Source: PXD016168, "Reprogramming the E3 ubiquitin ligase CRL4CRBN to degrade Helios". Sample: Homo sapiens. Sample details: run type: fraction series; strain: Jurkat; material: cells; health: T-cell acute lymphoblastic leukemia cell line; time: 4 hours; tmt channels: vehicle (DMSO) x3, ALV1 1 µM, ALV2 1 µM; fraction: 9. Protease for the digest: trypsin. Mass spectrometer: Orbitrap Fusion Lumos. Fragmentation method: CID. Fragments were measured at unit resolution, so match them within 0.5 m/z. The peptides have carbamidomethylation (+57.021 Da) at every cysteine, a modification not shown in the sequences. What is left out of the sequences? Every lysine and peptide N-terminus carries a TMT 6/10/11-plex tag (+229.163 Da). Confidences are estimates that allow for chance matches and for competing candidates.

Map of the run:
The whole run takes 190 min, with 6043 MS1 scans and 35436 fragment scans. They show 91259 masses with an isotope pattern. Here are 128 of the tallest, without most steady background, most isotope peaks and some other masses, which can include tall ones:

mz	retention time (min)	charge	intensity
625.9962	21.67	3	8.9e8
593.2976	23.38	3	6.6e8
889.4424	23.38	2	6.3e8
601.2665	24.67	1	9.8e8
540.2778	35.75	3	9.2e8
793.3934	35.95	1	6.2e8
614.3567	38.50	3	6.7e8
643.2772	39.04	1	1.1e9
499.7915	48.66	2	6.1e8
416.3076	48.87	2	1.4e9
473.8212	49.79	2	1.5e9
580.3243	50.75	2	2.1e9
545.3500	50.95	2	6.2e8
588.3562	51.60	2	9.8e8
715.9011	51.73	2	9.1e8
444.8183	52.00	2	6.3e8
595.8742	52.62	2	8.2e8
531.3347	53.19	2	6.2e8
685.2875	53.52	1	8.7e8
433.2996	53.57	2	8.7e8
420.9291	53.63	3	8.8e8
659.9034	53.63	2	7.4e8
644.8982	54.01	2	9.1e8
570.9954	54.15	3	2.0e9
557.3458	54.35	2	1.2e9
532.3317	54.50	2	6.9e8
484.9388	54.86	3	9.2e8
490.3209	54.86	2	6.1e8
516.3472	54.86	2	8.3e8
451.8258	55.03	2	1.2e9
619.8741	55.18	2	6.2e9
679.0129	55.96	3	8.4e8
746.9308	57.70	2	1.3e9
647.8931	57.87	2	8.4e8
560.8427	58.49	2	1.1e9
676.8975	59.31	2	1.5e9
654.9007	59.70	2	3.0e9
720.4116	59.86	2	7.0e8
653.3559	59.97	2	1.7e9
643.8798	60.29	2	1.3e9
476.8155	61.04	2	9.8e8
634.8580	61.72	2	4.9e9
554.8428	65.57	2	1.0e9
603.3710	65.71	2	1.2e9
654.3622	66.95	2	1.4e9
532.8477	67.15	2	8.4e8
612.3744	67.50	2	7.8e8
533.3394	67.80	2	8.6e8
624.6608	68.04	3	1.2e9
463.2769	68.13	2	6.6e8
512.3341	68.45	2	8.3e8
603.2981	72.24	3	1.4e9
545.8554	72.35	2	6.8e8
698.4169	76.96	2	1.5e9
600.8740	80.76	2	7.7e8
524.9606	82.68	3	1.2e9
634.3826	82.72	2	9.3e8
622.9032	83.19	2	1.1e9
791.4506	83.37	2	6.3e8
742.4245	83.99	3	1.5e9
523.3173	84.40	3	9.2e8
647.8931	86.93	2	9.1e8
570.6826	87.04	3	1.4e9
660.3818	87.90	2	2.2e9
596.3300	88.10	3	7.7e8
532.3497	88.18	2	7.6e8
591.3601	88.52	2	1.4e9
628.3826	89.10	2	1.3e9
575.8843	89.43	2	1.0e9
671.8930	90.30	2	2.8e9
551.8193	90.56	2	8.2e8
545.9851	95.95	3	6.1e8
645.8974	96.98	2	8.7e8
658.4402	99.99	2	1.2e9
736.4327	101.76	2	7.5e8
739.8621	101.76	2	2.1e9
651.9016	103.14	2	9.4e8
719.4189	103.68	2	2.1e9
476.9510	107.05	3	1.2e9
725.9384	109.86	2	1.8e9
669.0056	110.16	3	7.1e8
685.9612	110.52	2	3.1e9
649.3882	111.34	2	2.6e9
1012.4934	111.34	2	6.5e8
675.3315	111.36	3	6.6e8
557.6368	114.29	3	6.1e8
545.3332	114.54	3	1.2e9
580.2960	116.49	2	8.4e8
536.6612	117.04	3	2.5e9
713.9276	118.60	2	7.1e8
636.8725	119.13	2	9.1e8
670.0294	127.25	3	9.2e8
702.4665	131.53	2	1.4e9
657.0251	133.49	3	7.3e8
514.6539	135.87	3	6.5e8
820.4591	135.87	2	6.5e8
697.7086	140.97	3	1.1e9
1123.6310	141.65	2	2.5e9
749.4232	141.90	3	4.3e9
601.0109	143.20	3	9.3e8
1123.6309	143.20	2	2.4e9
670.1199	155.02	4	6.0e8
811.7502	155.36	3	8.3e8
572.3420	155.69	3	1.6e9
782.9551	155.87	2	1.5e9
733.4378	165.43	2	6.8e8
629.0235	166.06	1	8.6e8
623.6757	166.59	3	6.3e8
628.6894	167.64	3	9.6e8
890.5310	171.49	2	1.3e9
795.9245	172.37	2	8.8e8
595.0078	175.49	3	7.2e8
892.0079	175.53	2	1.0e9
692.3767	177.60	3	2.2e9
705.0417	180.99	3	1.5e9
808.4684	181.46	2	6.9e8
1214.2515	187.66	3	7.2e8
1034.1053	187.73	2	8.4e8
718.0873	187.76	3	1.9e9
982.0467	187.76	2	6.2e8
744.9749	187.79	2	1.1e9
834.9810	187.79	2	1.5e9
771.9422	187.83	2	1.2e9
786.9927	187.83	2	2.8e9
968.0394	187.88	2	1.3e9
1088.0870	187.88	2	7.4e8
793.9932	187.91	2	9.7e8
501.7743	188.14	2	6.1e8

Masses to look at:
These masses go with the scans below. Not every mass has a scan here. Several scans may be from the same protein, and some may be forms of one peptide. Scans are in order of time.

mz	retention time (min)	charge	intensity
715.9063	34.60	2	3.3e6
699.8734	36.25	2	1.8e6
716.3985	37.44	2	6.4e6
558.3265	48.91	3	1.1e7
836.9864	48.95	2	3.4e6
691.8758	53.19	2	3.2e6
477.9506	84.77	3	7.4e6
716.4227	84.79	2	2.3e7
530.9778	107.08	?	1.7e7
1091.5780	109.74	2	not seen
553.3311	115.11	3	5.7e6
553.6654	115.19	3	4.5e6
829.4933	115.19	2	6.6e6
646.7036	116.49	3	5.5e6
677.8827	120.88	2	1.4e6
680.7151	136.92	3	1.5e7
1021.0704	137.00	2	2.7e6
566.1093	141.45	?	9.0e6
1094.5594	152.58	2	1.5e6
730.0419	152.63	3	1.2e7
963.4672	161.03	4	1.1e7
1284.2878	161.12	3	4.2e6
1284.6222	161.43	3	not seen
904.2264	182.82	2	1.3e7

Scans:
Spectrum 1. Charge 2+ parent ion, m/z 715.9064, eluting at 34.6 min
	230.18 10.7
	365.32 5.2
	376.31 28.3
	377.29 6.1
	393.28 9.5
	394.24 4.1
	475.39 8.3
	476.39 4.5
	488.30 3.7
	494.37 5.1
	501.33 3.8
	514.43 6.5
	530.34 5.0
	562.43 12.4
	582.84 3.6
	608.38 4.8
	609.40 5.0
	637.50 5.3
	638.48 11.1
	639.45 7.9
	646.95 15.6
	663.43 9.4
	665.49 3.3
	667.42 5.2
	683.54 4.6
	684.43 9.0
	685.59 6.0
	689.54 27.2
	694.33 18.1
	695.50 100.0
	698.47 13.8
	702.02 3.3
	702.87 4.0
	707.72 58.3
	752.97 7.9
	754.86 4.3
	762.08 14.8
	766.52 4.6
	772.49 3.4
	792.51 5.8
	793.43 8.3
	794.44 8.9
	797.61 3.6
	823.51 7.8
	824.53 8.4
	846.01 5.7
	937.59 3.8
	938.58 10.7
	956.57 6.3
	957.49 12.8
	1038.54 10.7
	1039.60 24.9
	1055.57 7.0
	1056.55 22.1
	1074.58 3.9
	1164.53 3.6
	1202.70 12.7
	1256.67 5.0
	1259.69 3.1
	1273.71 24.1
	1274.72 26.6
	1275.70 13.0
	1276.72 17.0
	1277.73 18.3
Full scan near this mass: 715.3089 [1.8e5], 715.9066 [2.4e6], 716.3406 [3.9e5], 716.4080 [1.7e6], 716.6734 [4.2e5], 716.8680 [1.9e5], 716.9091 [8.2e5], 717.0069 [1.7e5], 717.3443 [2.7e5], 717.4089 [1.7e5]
Identified fragments: y1 at 376.31, y3 at 638.48, b6-H2O at 938.58, y7 or b7-NH3 at 1038.54, b1 at 393.28, y2 at 475.39, b5 at 793.43, y5 at 823.51, b7 at 1055.57, b6 at 956.57, y1 M+1 at 377.29, a1 at 365.32, b2 at 494.37, b3 at 608.38, y4 at 766.52, y6 at 937.59, b4 at 665.49
Leading candidate: YTNGQYVK
Probability: 99%
Not ruled out: none close

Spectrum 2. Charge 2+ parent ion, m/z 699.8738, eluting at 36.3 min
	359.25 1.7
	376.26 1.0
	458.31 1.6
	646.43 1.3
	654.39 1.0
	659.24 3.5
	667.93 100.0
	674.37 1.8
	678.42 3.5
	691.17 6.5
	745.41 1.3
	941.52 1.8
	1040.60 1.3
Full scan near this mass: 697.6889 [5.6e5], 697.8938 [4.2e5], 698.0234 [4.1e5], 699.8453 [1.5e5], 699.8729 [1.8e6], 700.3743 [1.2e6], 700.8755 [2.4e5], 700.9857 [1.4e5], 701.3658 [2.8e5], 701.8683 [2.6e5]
Identified fragments: p-H2O²⁺ at 691.17, b4 at 674.37, b2 at 458.31, b5 at 745.41, y1 at 376.26, y3 at 654.39
Leading candidate: EVSEAM[Oxidation]MK
Probability: 45%
Not ruled out: EVSEAMM[Oxidation]K (confidence 45%)
The fragments leave the site open.

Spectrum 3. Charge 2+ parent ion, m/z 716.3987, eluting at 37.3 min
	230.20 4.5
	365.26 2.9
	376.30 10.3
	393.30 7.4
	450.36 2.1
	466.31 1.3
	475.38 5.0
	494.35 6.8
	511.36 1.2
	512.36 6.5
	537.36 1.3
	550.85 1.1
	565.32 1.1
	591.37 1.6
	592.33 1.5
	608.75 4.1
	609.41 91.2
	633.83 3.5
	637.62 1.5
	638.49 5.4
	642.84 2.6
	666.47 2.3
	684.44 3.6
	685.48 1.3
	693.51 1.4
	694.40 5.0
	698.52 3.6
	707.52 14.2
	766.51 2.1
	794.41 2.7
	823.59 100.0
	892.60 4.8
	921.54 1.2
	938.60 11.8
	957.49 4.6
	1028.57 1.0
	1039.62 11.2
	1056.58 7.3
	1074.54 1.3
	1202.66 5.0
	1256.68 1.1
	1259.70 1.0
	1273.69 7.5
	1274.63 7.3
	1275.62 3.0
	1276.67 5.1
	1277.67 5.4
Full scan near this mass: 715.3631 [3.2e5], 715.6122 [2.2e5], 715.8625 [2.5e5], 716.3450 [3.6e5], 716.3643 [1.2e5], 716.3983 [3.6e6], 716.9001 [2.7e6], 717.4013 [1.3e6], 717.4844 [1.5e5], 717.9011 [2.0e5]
Relative to scan 1, this peptide measures about 0.98 Da heavier. Shared peaks include that scan's b1, b2, y1, y2, y3, y4 and y5.
Identified fragments: y5 at 823.59, b3 at 609.41, p-H2O²⁺ at 707.52, y6 at 938.60, y7 at 1039.62, y1 at 376.30, b1 at 393.30, b7 at 1056.58, b2 at 494.35, y3 at 638.49, y2 at 475.38, b6 at 957.49, a1 at 365.26, b5 at 794.41, b4 at 666.47, y4 at 766.51, b3-H2O at 591.37, a2 at 466.31
Leading candidate: YTN[Deamidated]GQYVK
Probability: 99%
Not ruled out: none close

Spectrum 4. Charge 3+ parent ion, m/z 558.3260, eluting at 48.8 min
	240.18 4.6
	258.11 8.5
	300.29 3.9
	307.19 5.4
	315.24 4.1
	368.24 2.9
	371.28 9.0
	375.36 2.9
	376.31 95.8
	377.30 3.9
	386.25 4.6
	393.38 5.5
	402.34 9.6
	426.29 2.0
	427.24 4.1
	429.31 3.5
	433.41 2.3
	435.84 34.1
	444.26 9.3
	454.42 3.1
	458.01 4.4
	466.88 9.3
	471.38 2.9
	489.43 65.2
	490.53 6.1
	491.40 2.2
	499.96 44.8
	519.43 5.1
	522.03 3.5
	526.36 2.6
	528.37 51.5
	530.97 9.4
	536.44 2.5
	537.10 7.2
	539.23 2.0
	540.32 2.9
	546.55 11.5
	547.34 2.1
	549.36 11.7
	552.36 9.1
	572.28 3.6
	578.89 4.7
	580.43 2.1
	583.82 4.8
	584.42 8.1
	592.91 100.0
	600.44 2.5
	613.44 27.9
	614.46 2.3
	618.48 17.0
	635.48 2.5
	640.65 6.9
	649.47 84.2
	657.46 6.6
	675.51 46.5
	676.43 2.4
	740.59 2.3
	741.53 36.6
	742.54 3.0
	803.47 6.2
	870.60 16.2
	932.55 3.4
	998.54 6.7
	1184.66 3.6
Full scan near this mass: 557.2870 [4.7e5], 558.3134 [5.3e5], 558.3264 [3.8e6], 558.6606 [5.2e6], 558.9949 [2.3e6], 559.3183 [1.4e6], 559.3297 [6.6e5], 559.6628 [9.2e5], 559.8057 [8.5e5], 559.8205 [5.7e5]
Identified fragments: b9²⁺ at 592.91, y1 at 376.31, b10²⁺ at 649.47, y2 at 489.43, b8²⁺ at 528.37, y4 at 675.51, b7²⁺ at 499.96, b5 at 741.53, b6²⁺ at 435.84, b4 at 613.44, y3 at 618.48, b6 at 870.60, y5²⁺ at 402.34, y7²⁺ at 530.97, y6²⁺ at 466.88, p-H2O³⁺ at 552.36, b5²⁺ at 371.28, b7 at 998.54, y4-H2O at 657.46, y5 at 803.47, y2 M+1 at 490.53, y1 M+1 at 377.30, b9 at 1184.66, b2 at 429.31, y6 at 932.55, b5 M+1 at 742.54, y2-H2O at 471.38, y3-H2O at 600.44, y4 M+1 at 676.43, b4 M+1 at 614.46
Leading candidate: AQALQEQGELK
Probability: 99%
Not ruled out: none close

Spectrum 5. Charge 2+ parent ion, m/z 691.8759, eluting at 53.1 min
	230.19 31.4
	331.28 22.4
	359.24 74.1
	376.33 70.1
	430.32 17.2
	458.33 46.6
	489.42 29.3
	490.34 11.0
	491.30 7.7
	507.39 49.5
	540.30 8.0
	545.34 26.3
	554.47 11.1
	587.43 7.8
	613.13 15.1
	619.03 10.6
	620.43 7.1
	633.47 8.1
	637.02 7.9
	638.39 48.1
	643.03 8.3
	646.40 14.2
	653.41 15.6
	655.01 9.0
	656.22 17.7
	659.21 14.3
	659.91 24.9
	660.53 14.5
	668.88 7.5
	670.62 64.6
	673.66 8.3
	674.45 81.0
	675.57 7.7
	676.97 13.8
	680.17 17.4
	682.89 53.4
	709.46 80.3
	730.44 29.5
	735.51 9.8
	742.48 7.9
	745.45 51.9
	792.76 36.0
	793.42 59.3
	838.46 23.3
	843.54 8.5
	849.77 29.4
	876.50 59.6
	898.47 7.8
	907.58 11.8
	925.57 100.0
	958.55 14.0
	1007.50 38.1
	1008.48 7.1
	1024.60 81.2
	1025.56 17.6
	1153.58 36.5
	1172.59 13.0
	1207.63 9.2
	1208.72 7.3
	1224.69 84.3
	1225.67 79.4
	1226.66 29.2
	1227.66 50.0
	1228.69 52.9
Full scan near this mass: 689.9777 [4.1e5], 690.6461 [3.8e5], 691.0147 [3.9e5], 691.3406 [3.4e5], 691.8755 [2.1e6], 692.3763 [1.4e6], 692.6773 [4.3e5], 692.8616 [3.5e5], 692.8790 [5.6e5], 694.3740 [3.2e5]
Identified fragments: y6 at 925.57, y7 at 1024.60, b4 at 674.45, y4 at 709.46, b1 at 359.24, y1 at 376.33, b6 at 876.50, p-H2O²⁺ at 682.89, b5 at 745.45, y2 at 507.39, y3 at 638.39, b2 at 458.33, b7 at 1007.50, y2-H2O at 489.42, b3 at 545.34, y5 at 838.46, a1 at 331.28, y7 M+1 at 1025.56, a2 at 430.32, a4 at 646.40, y6-H2O at 907.58, b4 M+1 at 675.57, y3-H2O at 620.43, b7 M+1 at 1008.48
Leading candidate: EVSEAMMK
Probability: 99%
Not ruled out: none close

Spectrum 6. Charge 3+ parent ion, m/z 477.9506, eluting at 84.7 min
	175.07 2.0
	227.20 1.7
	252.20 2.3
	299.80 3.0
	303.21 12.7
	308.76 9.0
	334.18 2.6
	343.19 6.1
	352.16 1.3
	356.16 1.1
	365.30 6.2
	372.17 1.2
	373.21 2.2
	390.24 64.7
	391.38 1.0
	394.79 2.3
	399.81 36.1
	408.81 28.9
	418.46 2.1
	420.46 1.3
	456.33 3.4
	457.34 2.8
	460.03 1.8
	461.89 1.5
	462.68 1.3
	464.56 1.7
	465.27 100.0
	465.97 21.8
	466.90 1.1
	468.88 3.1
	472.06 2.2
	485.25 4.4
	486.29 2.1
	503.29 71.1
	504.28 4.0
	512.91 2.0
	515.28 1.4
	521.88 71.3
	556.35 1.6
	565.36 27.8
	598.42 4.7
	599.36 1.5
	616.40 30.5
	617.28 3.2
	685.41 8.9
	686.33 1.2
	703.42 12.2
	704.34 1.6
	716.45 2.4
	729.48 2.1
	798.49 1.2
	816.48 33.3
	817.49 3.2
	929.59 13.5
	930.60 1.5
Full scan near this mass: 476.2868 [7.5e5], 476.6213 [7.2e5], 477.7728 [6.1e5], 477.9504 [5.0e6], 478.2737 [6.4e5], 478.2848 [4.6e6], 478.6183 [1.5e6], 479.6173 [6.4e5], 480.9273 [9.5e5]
Identified fragments: b7²⁺ at 465.27, b8²⁺ at 521.88, y4 at 503.29, y3 at 390.24, b6-H2O²⁺ or y7-H2O²⁺ at 399.81, y7 or b6 at 816.48, y5 or b4 at 616.40, y7²⁺ or b6²⁺ at 408.81, b9²⁺ at 565.36, b7 at 929.59, y2 at 303.21, b5 at 703.42, y5²⁺ at 308.76, b5-H2O at 685.41, y6²⁺ at 365.30, b5-H2O²⁺ at 343.19, y4-H2O at 485.25, y4 M+1 at 504.28, b7-H2O²⁺ at 456.33, y4²⁺ at 252.20, p-H2O³⁺ at 472.06, y3-NH3 at 373.21, y6 at 729.48, b5 M+1 at 704.34, b7 M+1 at 930.60, b5-H2O M+1 at 686.33, y3 M+1 at 391.38
Leading candidate: VGETSLLLSQR
Probability: 99%
Not ruled out: none close

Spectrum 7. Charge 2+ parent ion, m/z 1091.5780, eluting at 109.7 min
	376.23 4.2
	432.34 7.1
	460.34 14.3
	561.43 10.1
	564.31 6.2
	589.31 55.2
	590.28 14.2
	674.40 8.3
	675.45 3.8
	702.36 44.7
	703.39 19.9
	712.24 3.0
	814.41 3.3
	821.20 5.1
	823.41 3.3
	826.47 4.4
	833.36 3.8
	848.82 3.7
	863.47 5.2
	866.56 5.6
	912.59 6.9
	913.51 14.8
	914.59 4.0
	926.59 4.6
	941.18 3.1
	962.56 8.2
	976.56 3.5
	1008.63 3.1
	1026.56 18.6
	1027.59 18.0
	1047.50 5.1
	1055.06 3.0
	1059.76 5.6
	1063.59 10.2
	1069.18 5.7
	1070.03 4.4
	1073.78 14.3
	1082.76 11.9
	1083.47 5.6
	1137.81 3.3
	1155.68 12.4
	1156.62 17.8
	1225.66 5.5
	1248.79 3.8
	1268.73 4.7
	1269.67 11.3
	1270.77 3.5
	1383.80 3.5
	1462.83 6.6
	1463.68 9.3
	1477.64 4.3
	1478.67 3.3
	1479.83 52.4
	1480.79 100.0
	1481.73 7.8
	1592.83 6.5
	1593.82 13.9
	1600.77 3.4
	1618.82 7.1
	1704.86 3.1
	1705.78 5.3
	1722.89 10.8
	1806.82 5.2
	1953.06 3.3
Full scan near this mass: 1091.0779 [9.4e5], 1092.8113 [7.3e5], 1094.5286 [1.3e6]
Identified fragments: y11 at 1480.79, b3 at 589.31, b4 at 702.36, b4 M+1 at 703.39, b7 at 1026.56, y7 at 1027.59, y8 at 1156.62, b6 at 913.51, b2 or y2-NH3 at 460.34, b3 M+1 at 590.28, y12 at 1593.82, b8 at 1155.68, p-H2O²⁺ at 1082.76, y9 at 1269.67, y13 at 1722.89, a3 at 561.43, y11-NH3 at 1463.68, a4 at 674.40, y11 M+1 at 1481.73, a2 at 432.34, b12 at 1618.82, y6 at 912.59, y11-H2O at 1462.83, y3 at 564.31, b14 at 1806.82, y14²⁺ at 926.59, y1 at 376.23, b6 M+1 at 914.59, y10 at 1383.80, b12-H2O at 1600.77, b7-H2O at 1008.63, y13-H2O at 1704.86
Leading candidate: TEEIPNLEN[Deamidated]SNFSTK
Probability: 55%
Not ruled out: TEEIPN[Deamidated]LENSNFSTK (confidence 25%); TEEIPNLENSN[Deamidated]FSTK (confidence 10%)

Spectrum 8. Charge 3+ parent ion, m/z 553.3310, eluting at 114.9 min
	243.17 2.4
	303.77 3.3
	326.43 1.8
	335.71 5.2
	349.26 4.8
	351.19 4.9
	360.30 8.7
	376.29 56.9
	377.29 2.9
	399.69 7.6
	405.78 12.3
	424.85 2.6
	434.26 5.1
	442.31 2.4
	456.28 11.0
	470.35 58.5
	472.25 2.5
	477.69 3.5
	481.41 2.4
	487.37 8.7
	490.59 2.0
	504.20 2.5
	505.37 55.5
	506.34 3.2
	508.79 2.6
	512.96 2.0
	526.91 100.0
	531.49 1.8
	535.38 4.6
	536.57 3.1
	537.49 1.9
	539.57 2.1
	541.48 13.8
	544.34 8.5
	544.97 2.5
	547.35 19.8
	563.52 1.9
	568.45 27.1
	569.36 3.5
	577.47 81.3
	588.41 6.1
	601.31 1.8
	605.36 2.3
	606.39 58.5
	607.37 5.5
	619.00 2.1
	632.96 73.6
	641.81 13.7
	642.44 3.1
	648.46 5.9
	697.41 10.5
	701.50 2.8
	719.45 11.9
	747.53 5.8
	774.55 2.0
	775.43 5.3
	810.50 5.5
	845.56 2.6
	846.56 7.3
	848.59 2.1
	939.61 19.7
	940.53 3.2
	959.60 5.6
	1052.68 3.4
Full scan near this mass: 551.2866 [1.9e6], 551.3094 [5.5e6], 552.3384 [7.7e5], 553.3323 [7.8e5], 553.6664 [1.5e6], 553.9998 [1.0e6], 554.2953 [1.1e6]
Identified fragments: b7²⁺ at 526.91, b8²⁺ at 577.47, b9-H2O²⁺ at 632.96, b6²⁺ at 470.35, y3 at 606.39, y1 at 376.29, y2 at 505.37, b8-H2O²⁺ at 568.45, p-H2O³⁺ at 547.35, b6 at 939.61, a3 at 541.48, b5²⁺ at 405.78, y4 at 719.45, b2 at 456.28, b4 at 697.41, y2-H2O at 487.37, y4²⁺ at 360.30, y3-H2O at 588.41, y3 M+1 at 607.37, b5 at 810.50, b7 at 1052.68, y3²⁺ at 303.77, b6 M+1 at 940.53, y2 M+1 at 506.34, y1 M+1 at 377.29, y4-H2O at 701.50, y5²⁺ at 424.85, y6²⁺ at 481.41, y5 at 848.59
Leading candidate: EPIQLEITEK
Probability: 99%
Not ruled out: none close

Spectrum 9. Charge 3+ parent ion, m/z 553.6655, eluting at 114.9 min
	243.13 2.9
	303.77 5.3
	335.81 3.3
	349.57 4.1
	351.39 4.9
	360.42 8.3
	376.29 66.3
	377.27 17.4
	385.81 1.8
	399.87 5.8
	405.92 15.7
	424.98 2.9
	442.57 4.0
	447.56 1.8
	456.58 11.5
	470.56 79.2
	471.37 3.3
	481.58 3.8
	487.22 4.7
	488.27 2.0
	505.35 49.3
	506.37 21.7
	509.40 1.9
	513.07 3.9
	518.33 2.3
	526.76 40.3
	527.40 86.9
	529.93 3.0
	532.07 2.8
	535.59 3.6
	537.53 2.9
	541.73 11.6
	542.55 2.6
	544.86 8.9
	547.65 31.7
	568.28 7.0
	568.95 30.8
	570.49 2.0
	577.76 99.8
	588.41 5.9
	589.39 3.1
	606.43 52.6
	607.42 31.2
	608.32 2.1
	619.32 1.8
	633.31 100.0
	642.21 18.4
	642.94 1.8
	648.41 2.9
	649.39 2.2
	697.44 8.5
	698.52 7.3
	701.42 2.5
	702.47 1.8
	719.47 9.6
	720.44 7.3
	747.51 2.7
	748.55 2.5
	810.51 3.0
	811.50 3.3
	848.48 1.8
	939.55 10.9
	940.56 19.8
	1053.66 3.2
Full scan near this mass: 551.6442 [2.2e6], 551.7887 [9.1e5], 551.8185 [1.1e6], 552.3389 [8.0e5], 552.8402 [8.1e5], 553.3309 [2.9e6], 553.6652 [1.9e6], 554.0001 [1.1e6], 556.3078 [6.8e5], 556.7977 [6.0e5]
Identified fragments: b8²⁺ at 577.76, b6²⁺ at 470.56, y1 at 376.29, y3 at 606.43, y2 at 505.35, b7²⁺ at 526.76, p-H2O³⁺ at 547.65, y2 M+1 at 506.37, b9²⁺ at 642.21, y1 M+1 at 377.27, b5²⁺ at 405.92, b6 at 939.55, y4 at 719.47, b4 at 697.44, y4²⁺ at 360.42, y3-H2O at 588.41, y3²⁺ at 303.77, b5 at 810.51, y5²⁺ at 424.98, y4-H2O at 701.42, y5 at 848.48
Leading candidate: EPIQLEITEK with an M+1 precursor
Probability: 99%
Not ruled out: none close

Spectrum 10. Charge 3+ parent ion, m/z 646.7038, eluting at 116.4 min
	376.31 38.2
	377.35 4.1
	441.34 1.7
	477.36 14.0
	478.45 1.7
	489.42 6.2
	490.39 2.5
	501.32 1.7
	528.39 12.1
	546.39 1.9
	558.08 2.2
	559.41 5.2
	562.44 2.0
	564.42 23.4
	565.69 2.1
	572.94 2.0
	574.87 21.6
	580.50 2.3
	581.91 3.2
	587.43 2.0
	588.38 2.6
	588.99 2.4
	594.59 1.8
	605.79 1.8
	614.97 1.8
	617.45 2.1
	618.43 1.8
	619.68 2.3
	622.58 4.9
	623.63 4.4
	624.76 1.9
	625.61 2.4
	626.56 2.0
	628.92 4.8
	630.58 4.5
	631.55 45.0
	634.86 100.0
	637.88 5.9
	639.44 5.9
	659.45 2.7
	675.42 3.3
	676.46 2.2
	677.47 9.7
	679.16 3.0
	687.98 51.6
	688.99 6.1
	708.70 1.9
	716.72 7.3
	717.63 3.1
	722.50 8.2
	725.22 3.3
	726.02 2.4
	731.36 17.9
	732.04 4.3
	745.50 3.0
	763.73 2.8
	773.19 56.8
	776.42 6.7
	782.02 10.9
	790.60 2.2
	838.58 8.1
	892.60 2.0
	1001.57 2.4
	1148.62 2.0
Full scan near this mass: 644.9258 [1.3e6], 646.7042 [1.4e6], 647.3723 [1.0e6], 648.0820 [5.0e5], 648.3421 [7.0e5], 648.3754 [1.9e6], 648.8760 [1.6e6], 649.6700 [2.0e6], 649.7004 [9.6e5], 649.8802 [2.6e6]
Identified fragments: b12-H2O²⁺ at 773.19, b10²⁺ at 687.98, b9²⁺ at 631.55, y1 at 376.31, y3 at 564.42, b8²⁺ at 574.87, b11²⁺ at 731.36, y2 at 477.36, b12²⁺ at 782.02, y4 at 677.47, b11-H2O²⁺ at 722.50, b5 at 776.42, y1 M+1 at 377.35, b4 at 675.42, y8²⁺ at 581.91, y4-H2O at 659.45, b7 at 1001.57, y5 at 790.60, b8 at 1148.62, y2 M+1 at 478.45
Leading candidate: TSEQTPQFLLSTK
Probability: 99%
Not ruled out: none close

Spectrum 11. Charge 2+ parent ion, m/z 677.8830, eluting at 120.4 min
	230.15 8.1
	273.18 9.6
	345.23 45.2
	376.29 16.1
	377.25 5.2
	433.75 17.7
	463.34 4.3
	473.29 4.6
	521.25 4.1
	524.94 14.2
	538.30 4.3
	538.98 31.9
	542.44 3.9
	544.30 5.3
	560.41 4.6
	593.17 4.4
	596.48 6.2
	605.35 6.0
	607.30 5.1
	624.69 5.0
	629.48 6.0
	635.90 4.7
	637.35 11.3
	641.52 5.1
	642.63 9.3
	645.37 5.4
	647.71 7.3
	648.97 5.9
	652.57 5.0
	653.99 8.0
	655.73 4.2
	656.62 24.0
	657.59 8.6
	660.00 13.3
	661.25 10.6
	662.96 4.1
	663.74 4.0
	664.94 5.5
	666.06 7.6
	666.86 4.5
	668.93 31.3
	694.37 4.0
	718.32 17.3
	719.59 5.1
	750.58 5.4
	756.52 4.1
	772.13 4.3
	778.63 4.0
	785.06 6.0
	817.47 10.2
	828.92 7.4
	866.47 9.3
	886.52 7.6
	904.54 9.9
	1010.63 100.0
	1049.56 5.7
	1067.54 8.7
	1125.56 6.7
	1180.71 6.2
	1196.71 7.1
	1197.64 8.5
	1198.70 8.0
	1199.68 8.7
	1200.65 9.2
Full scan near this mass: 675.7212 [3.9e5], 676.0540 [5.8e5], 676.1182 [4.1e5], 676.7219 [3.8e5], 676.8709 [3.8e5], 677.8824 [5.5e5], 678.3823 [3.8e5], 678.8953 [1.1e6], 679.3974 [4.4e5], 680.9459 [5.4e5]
Identified fragments: y8 at 1010.63, b1 at 345.23, p-H2O²⁺ at 668.93, b4 at 718.32, y5 at 637.35, b5 at 817.47, b6 at 904.54, b7 at 1067.54, b6-H2O at 886.52, b8 at 1180.71, b3 at 605.35, b7-H2O at 1049.56, y6 at 750.58, y4 at 538.30, y4-NH3 at 521.25
Leading candidate: DPYLVSYLR
Probability: 99%
Not ruled out: none close

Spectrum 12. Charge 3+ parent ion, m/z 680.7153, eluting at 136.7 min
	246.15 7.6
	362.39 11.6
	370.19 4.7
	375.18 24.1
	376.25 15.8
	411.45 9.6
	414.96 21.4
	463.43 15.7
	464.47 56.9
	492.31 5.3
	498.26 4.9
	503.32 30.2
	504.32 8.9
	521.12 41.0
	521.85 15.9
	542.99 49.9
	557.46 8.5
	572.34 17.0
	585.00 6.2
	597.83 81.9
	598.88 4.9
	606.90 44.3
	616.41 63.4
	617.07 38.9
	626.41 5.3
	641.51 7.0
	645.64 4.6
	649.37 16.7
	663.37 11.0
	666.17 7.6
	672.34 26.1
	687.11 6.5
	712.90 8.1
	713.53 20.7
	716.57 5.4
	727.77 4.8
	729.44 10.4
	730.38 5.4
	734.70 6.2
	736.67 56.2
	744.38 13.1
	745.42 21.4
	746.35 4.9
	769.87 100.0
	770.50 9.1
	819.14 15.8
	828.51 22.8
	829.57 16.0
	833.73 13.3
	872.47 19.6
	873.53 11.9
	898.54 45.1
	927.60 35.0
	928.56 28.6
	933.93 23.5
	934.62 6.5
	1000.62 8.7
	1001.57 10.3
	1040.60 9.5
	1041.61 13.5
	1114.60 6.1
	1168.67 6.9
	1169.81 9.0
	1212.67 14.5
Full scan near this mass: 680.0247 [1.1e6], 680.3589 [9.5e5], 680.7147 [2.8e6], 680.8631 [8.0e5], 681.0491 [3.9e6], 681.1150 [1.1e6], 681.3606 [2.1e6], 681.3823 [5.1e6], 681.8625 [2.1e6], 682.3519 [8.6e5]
Identified fragments: b11²⁺ at 769.87, y5 or b3 at 616.41, b6²⁺ at 464.47, y10²⁺ at 606.90, b7²⁺ at 521.12, b6 at 927.60, y4 at 503.32, y3 at 375.18, b14²⁺ at 933.93, b5 at 828.51, b5²⁺ at 414.96, y7 at 872.47, b9²⁺ at 649.37, y10 at 1212.67, b12²⁺ at 833.73, y6 at 744.38, y7 M+1 at 873.53, b4 at 729.44, b7 at 1040.60, y4 M+1 at 504.32, y8 at 1000.62, y9²⁺ at 557.46, y12²⁺ or b10²⁺ at 712.90, y2 at 246.15, b8 at 1168.67, b8²⁺ at 585.00, b4 M+1 at 730.38
Leading candidate: EQEIVVLQQQLQEAR
Probability: 99%
Not ruled out: none close

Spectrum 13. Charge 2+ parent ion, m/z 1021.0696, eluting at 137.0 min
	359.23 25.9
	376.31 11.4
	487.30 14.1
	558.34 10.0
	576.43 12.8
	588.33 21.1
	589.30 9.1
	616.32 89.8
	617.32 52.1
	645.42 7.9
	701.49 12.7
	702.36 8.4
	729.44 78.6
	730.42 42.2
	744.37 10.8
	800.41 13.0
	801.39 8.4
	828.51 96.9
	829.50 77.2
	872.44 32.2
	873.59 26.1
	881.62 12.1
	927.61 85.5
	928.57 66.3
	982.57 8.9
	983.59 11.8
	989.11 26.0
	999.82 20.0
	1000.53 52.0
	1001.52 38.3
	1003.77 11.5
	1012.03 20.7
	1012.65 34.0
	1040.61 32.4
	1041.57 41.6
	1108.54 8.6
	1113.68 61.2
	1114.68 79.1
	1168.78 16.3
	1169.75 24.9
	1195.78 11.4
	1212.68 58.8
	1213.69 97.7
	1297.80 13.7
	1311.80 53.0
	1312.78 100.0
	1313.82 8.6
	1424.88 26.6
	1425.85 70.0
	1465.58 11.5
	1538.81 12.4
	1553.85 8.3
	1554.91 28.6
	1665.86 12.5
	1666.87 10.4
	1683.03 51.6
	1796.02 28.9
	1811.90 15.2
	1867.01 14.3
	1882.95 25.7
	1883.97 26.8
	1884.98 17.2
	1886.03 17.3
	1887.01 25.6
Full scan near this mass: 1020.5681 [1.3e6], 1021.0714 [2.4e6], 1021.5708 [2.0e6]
Relative to scan 12, the neutral mass is about 1.00 Da heavier. Recurring here: scan 12's y6, y7, y8 and y10.
Identified fragments: y5 at 616.32, b10 at 1425.85, y9 at 1113.68, y10 at 1212.68, y11 at 1311.80, y8 at 1000.53, y14 at 1683.03, b7 at 1041.57, y8 M+1 at 1001.52, y7 at 872.44, b13 at 1796.02, y12 at 1424.88, b1 at 359.23, b8 at 1169.75, p-H2O²⁺ at 1012.03, b14 at 1867.01, b9 at 1297.80, y14-NH3 at 1665.86, b11 at 1538.81, y8-NH3 at 983.59, y10-NH3 at 1195.78, y6 at 744.37, y8-H2O at 982.57, y13 at 1553.85
Leading candidate: EQ[Deamidated]EIVVLQQQLQEAR
Probability: 90%
Not ruled out: none close

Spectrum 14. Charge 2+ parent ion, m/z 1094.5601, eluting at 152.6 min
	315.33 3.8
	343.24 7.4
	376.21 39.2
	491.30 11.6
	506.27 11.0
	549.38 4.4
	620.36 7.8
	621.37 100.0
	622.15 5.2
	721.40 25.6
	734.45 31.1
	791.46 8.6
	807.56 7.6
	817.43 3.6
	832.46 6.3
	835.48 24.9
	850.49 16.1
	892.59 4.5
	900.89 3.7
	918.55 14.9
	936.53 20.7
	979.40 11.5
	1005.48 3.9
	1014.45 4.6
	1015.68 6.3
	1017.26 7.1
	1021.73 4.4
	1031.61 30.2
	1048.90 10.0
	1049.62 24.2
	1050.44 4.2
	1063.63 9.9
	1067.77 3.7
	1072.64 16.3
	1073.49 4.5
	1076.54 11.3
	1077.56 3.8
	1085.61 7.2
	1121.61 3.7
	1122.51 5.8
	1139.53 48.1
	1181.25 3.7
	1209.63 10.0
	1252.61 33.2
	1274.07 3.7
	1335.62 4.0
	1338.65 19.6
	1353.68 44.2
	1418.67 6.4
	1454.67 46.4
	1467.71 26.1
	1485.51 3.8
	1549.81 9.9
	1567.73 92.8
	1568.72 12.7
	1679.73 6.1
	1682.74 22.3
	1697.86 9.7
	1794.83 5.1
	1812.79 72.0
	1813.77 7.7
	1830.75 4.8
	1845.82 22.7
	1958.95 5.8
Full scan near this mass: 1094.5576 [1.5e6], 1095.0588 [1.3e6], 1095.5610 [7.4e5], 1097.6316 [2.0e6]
Identified fragments: b3 at 621.37, y11 at 1567.73, b13 at 1812.79, y7 at 1139.53, y10 at 1454.67, y9 at 1353.68, y1 at 376.21, y8 at 1252.61, b4 at 734.45, b7-H2O at 1031.61, b10 at 1467.71, y4 at 721.40, b5 at 835.48, b7 at 1049.62, y13 at 1845.82, y12 at 1682.74, b6 at 936.53, b9 at 1338.65, y5 at 850.49, b6-H2O at 918.55, y2 at 491.30, y6 at 979.40, b2 at 506.27, b8 at 1209.63, y11-H2O at 1549.81, b12 at 1697.86, y3 at 620.36, b13 M+1 at 1813.77, a5 at 807.56, b1 at 343.24, p-H2O²⁺ at 1085.61, y5-H2O at 832.46, b12-H2O at 1679.73, y7-NH3 at 1122.51, b13-H2O at 1794.83, b7 M+1 at 1050.44, y9-H2O at 1335.62, a1 at 315.33, y7-H2O at 1121.61, b5-H2O at 817.43
Leading candidate: LYDLTTLCEETEDK
Probability: 99%
Not ruled out: none close

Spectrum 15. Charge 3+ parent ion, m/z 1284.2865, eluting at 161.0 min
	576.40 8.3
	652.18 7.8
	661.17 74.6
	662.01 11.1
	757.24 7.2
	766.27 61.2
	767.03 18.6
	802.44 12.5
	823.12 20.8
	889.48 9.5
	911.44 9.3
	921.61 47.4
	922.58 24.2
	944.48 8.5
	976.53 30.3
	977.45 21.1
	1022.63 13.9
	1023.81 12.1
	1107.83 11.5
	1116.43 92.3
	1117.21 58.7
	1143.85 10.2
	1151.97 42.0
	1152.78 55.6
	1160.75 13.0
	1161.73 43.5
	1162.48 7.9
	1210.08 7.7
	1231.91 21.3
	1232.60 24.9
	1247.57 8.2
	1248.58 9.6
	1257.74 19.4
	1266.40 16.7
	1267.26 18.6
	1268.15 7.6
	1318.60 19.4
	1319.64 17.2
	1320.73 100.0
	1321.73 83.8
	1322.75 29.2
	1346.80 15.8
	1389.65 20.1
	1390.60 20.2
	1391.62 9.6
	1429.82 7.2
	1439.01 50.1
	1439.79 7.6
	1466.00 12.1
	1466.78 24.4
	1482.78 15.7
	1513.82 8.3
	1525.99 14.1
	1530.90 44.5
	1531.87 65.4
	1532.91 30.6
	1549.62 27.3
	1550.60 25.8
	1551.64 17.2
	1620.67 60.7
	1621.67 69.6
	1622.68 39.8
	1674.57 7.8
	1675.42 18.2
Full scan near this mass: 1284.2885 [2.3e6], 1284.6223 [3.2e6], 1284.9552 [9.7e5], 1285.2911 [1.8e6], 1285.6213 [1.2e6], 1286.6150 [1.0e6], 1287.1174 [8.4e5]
Identified fragments: y10 at 1320.73, y19²⁺ at 1116.43, y10 M+1 at 1321.73, y10²⁺ at 661.17, b14 M+1 at 1621.67, b14 at 1620.67, y6 at 921.61, y12 at 1530.90, y20²⁺ or b21-H2O²⁺ at 1151.97, b7 at 976.53, b13 at 1549.62, b13 M+1 at 1550.60, y6 M+1 at 922.58, y21²⁺ at 1231.91, b7 M+1 at 977.45, b12 or y25²⁺ at 1389.65, b11 at 1318.60, y22²⁺ at 1267.26, b11 M+1 at 1319.64, b23²⁺ at 1266.40, y7 at 1022.63, b5 at 802.44, b27²⁺ at 1466.00, b6 at 889.48, y16²⁺ at 944.48, y3 at 576.40, y12-NH3 at 1513.82, b10 at 1247.57, y31²⁺ at 1674.57
Leading candidate: CNPSNSSPSSAACAPSCAGDLPLPSNTPTFSIK
Probability: 99%
Not ruled out: none close

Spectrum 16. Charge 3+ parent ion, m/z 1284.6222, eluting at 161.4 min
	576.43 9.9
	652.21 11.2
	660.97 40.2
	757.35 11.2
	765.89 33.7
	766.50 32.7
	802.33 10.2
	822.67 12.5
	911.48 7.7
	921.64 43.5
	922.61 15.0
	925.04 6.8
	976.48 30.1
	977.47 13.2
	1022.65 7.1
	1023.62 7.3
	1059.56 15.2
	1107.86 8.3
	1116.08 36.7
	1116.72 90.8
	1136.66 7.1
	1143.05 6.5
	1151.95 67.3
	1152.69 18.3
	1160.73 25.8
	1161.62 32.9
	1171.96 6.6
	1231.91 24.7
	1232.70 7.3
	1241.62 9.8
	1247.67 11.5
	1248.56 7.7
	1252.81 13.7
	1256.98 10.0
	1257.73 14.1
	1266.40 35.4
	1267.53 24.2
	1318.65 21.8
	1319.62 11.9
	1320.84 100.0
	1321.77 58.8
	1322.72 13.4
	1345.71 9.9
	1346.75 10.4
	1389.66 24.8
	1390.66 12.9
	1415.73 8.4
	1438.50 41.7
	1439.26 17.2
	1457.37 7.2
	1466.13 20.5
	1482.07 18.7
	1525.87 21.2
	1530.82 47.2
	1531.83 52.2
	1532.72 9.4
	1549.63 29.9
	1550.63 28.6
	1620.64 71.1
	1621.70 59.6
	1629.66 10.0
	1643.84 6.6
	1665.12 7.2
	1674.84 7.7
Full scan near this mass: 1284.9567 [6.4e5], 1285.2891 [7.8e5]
Identified fragments: y10 at 1320.84, b14 at 1620.64, y20²⁺ at 1151.95, b14 M+1 at 1621.70, y10 M+1 at 1321.77, y12 at 1530.82, y6 at 921.64, y26²⁺ at 1438.50, y10²⁺ at 660.97, y19²⁺ at 1116.08, b23²⁺ at 1266.40, y12²⁺ at 765.89, b7 at 976.48, b13 at 1549.63, b13 M+1 at 1550.63, b9 at 1160.73, b12 or y25²⁺ at 1389.66, y21²⁺ at 1231.91, b11 at 1318.65, b27²⁺ at 1466.13, y27²⁺ at 1482.07, y6 M+1 at 922.61, b7 M+1 at 977.47, y13²⁺ at 822.67, b11 M+1 at 1319.62, b10 at 1247.67, b5 at 802.33, y3 at 576.43, b10 M+1 at 1248.56, y7 at 1022.65, y8 at 1136.66, y13 at 1643.84
Leading candidate: CNPSNSSPSSAACAPSCAGDLPLPSNTPTFSIK with an M+1 precursor
Probability: 90%
Not ruled out: none close

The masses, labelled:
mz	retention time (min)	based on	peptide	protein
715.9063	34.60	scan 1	YTNGQYVK	FKBP15
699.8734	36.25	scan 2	EVSEAM[Oxidation]MK (site uncertain)	EDRF1
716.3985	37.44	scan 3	YTN[Deamidated]GQYVK	FKBP15
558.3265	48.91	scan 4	AQALQEQGELK	CEP250
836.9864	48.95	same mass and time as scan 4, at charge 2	AQALQEQGELK	CEP250
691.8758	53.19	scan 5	EVSEAMMK	EDRF1
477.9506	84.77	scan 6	VGETSLLLSQR	CEP250
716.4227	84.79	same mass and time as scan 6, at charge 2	VGETSLLLSQR	CEP250
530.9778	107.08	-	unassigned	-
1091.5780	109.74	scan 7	TEEIPNLEN[Deamidated]SNFSTK (uncertain)	EDRF1
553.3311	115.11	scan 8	EPIQLEITEK	CARD8
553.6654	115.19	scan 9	EPIQLEITEK with an M+1 precursor	CARD8
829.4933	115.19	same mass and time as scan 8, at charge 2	EPIQLEITEK	CARD8
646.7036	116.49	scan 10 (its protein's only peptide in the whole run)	TSEQTPQFLLSTK	MCM8 (rests on one peptide)
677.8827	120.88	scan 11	DPYLVSYLR	CARD8
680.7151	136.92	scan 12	EQEIVVLQQQLQEAR	CEP250
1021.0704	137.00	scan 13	EQ[Deamidated]EIVVLQQQLQEAR	CEP250
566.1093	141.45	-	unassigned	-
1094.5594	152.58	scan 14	LYDLTTLCEETEDK	EDRF1
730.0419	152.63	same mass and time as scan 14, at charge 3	LYDLTTLCEETEDK	EDRF1
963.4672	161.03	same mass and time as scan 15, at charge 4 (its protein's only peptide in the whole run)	CNPSNSSPSSAACAPSCAGDLPLPSNTPTFSIK	DTL (rests on one peptide)
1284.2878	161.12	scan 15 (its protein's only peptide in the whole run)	CNPSNSSPSSAACAPSCAGDLPLPSNTPTFSIK	DTL (rests on one peptide)
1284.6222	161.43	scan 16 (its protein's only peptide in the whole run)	CNPSNSSPSSAACAPSCAGDLPLPSNTPTFSIK with an M+1 precursor	DTL (rests on one peptide)
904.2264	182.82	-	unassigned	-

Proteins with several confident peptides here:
- Scans 2, 5, 7 and 14: 3 peptides of Erythroid differentiation-related factor 1 (EDRF1, Q3B7T1). These scans cover residues 383-397, 434-447 and 995-1002 of its 1238 residues.
- Scans 4, 6, 12 and 13: 3 peptides of Centrosome-associated protein CEP250 (CEP250, Q9BV73). These scans cover residues 1402-1412 and 1766-1791 of its 2442 residues.
- Scans 8, 9 and 11: 2 peptides of Caspase recruitment domain-containing protein 8 (CARD8, Q9Y2G2). These scans cover residues 412-421 and 525-533 of its 537 residues.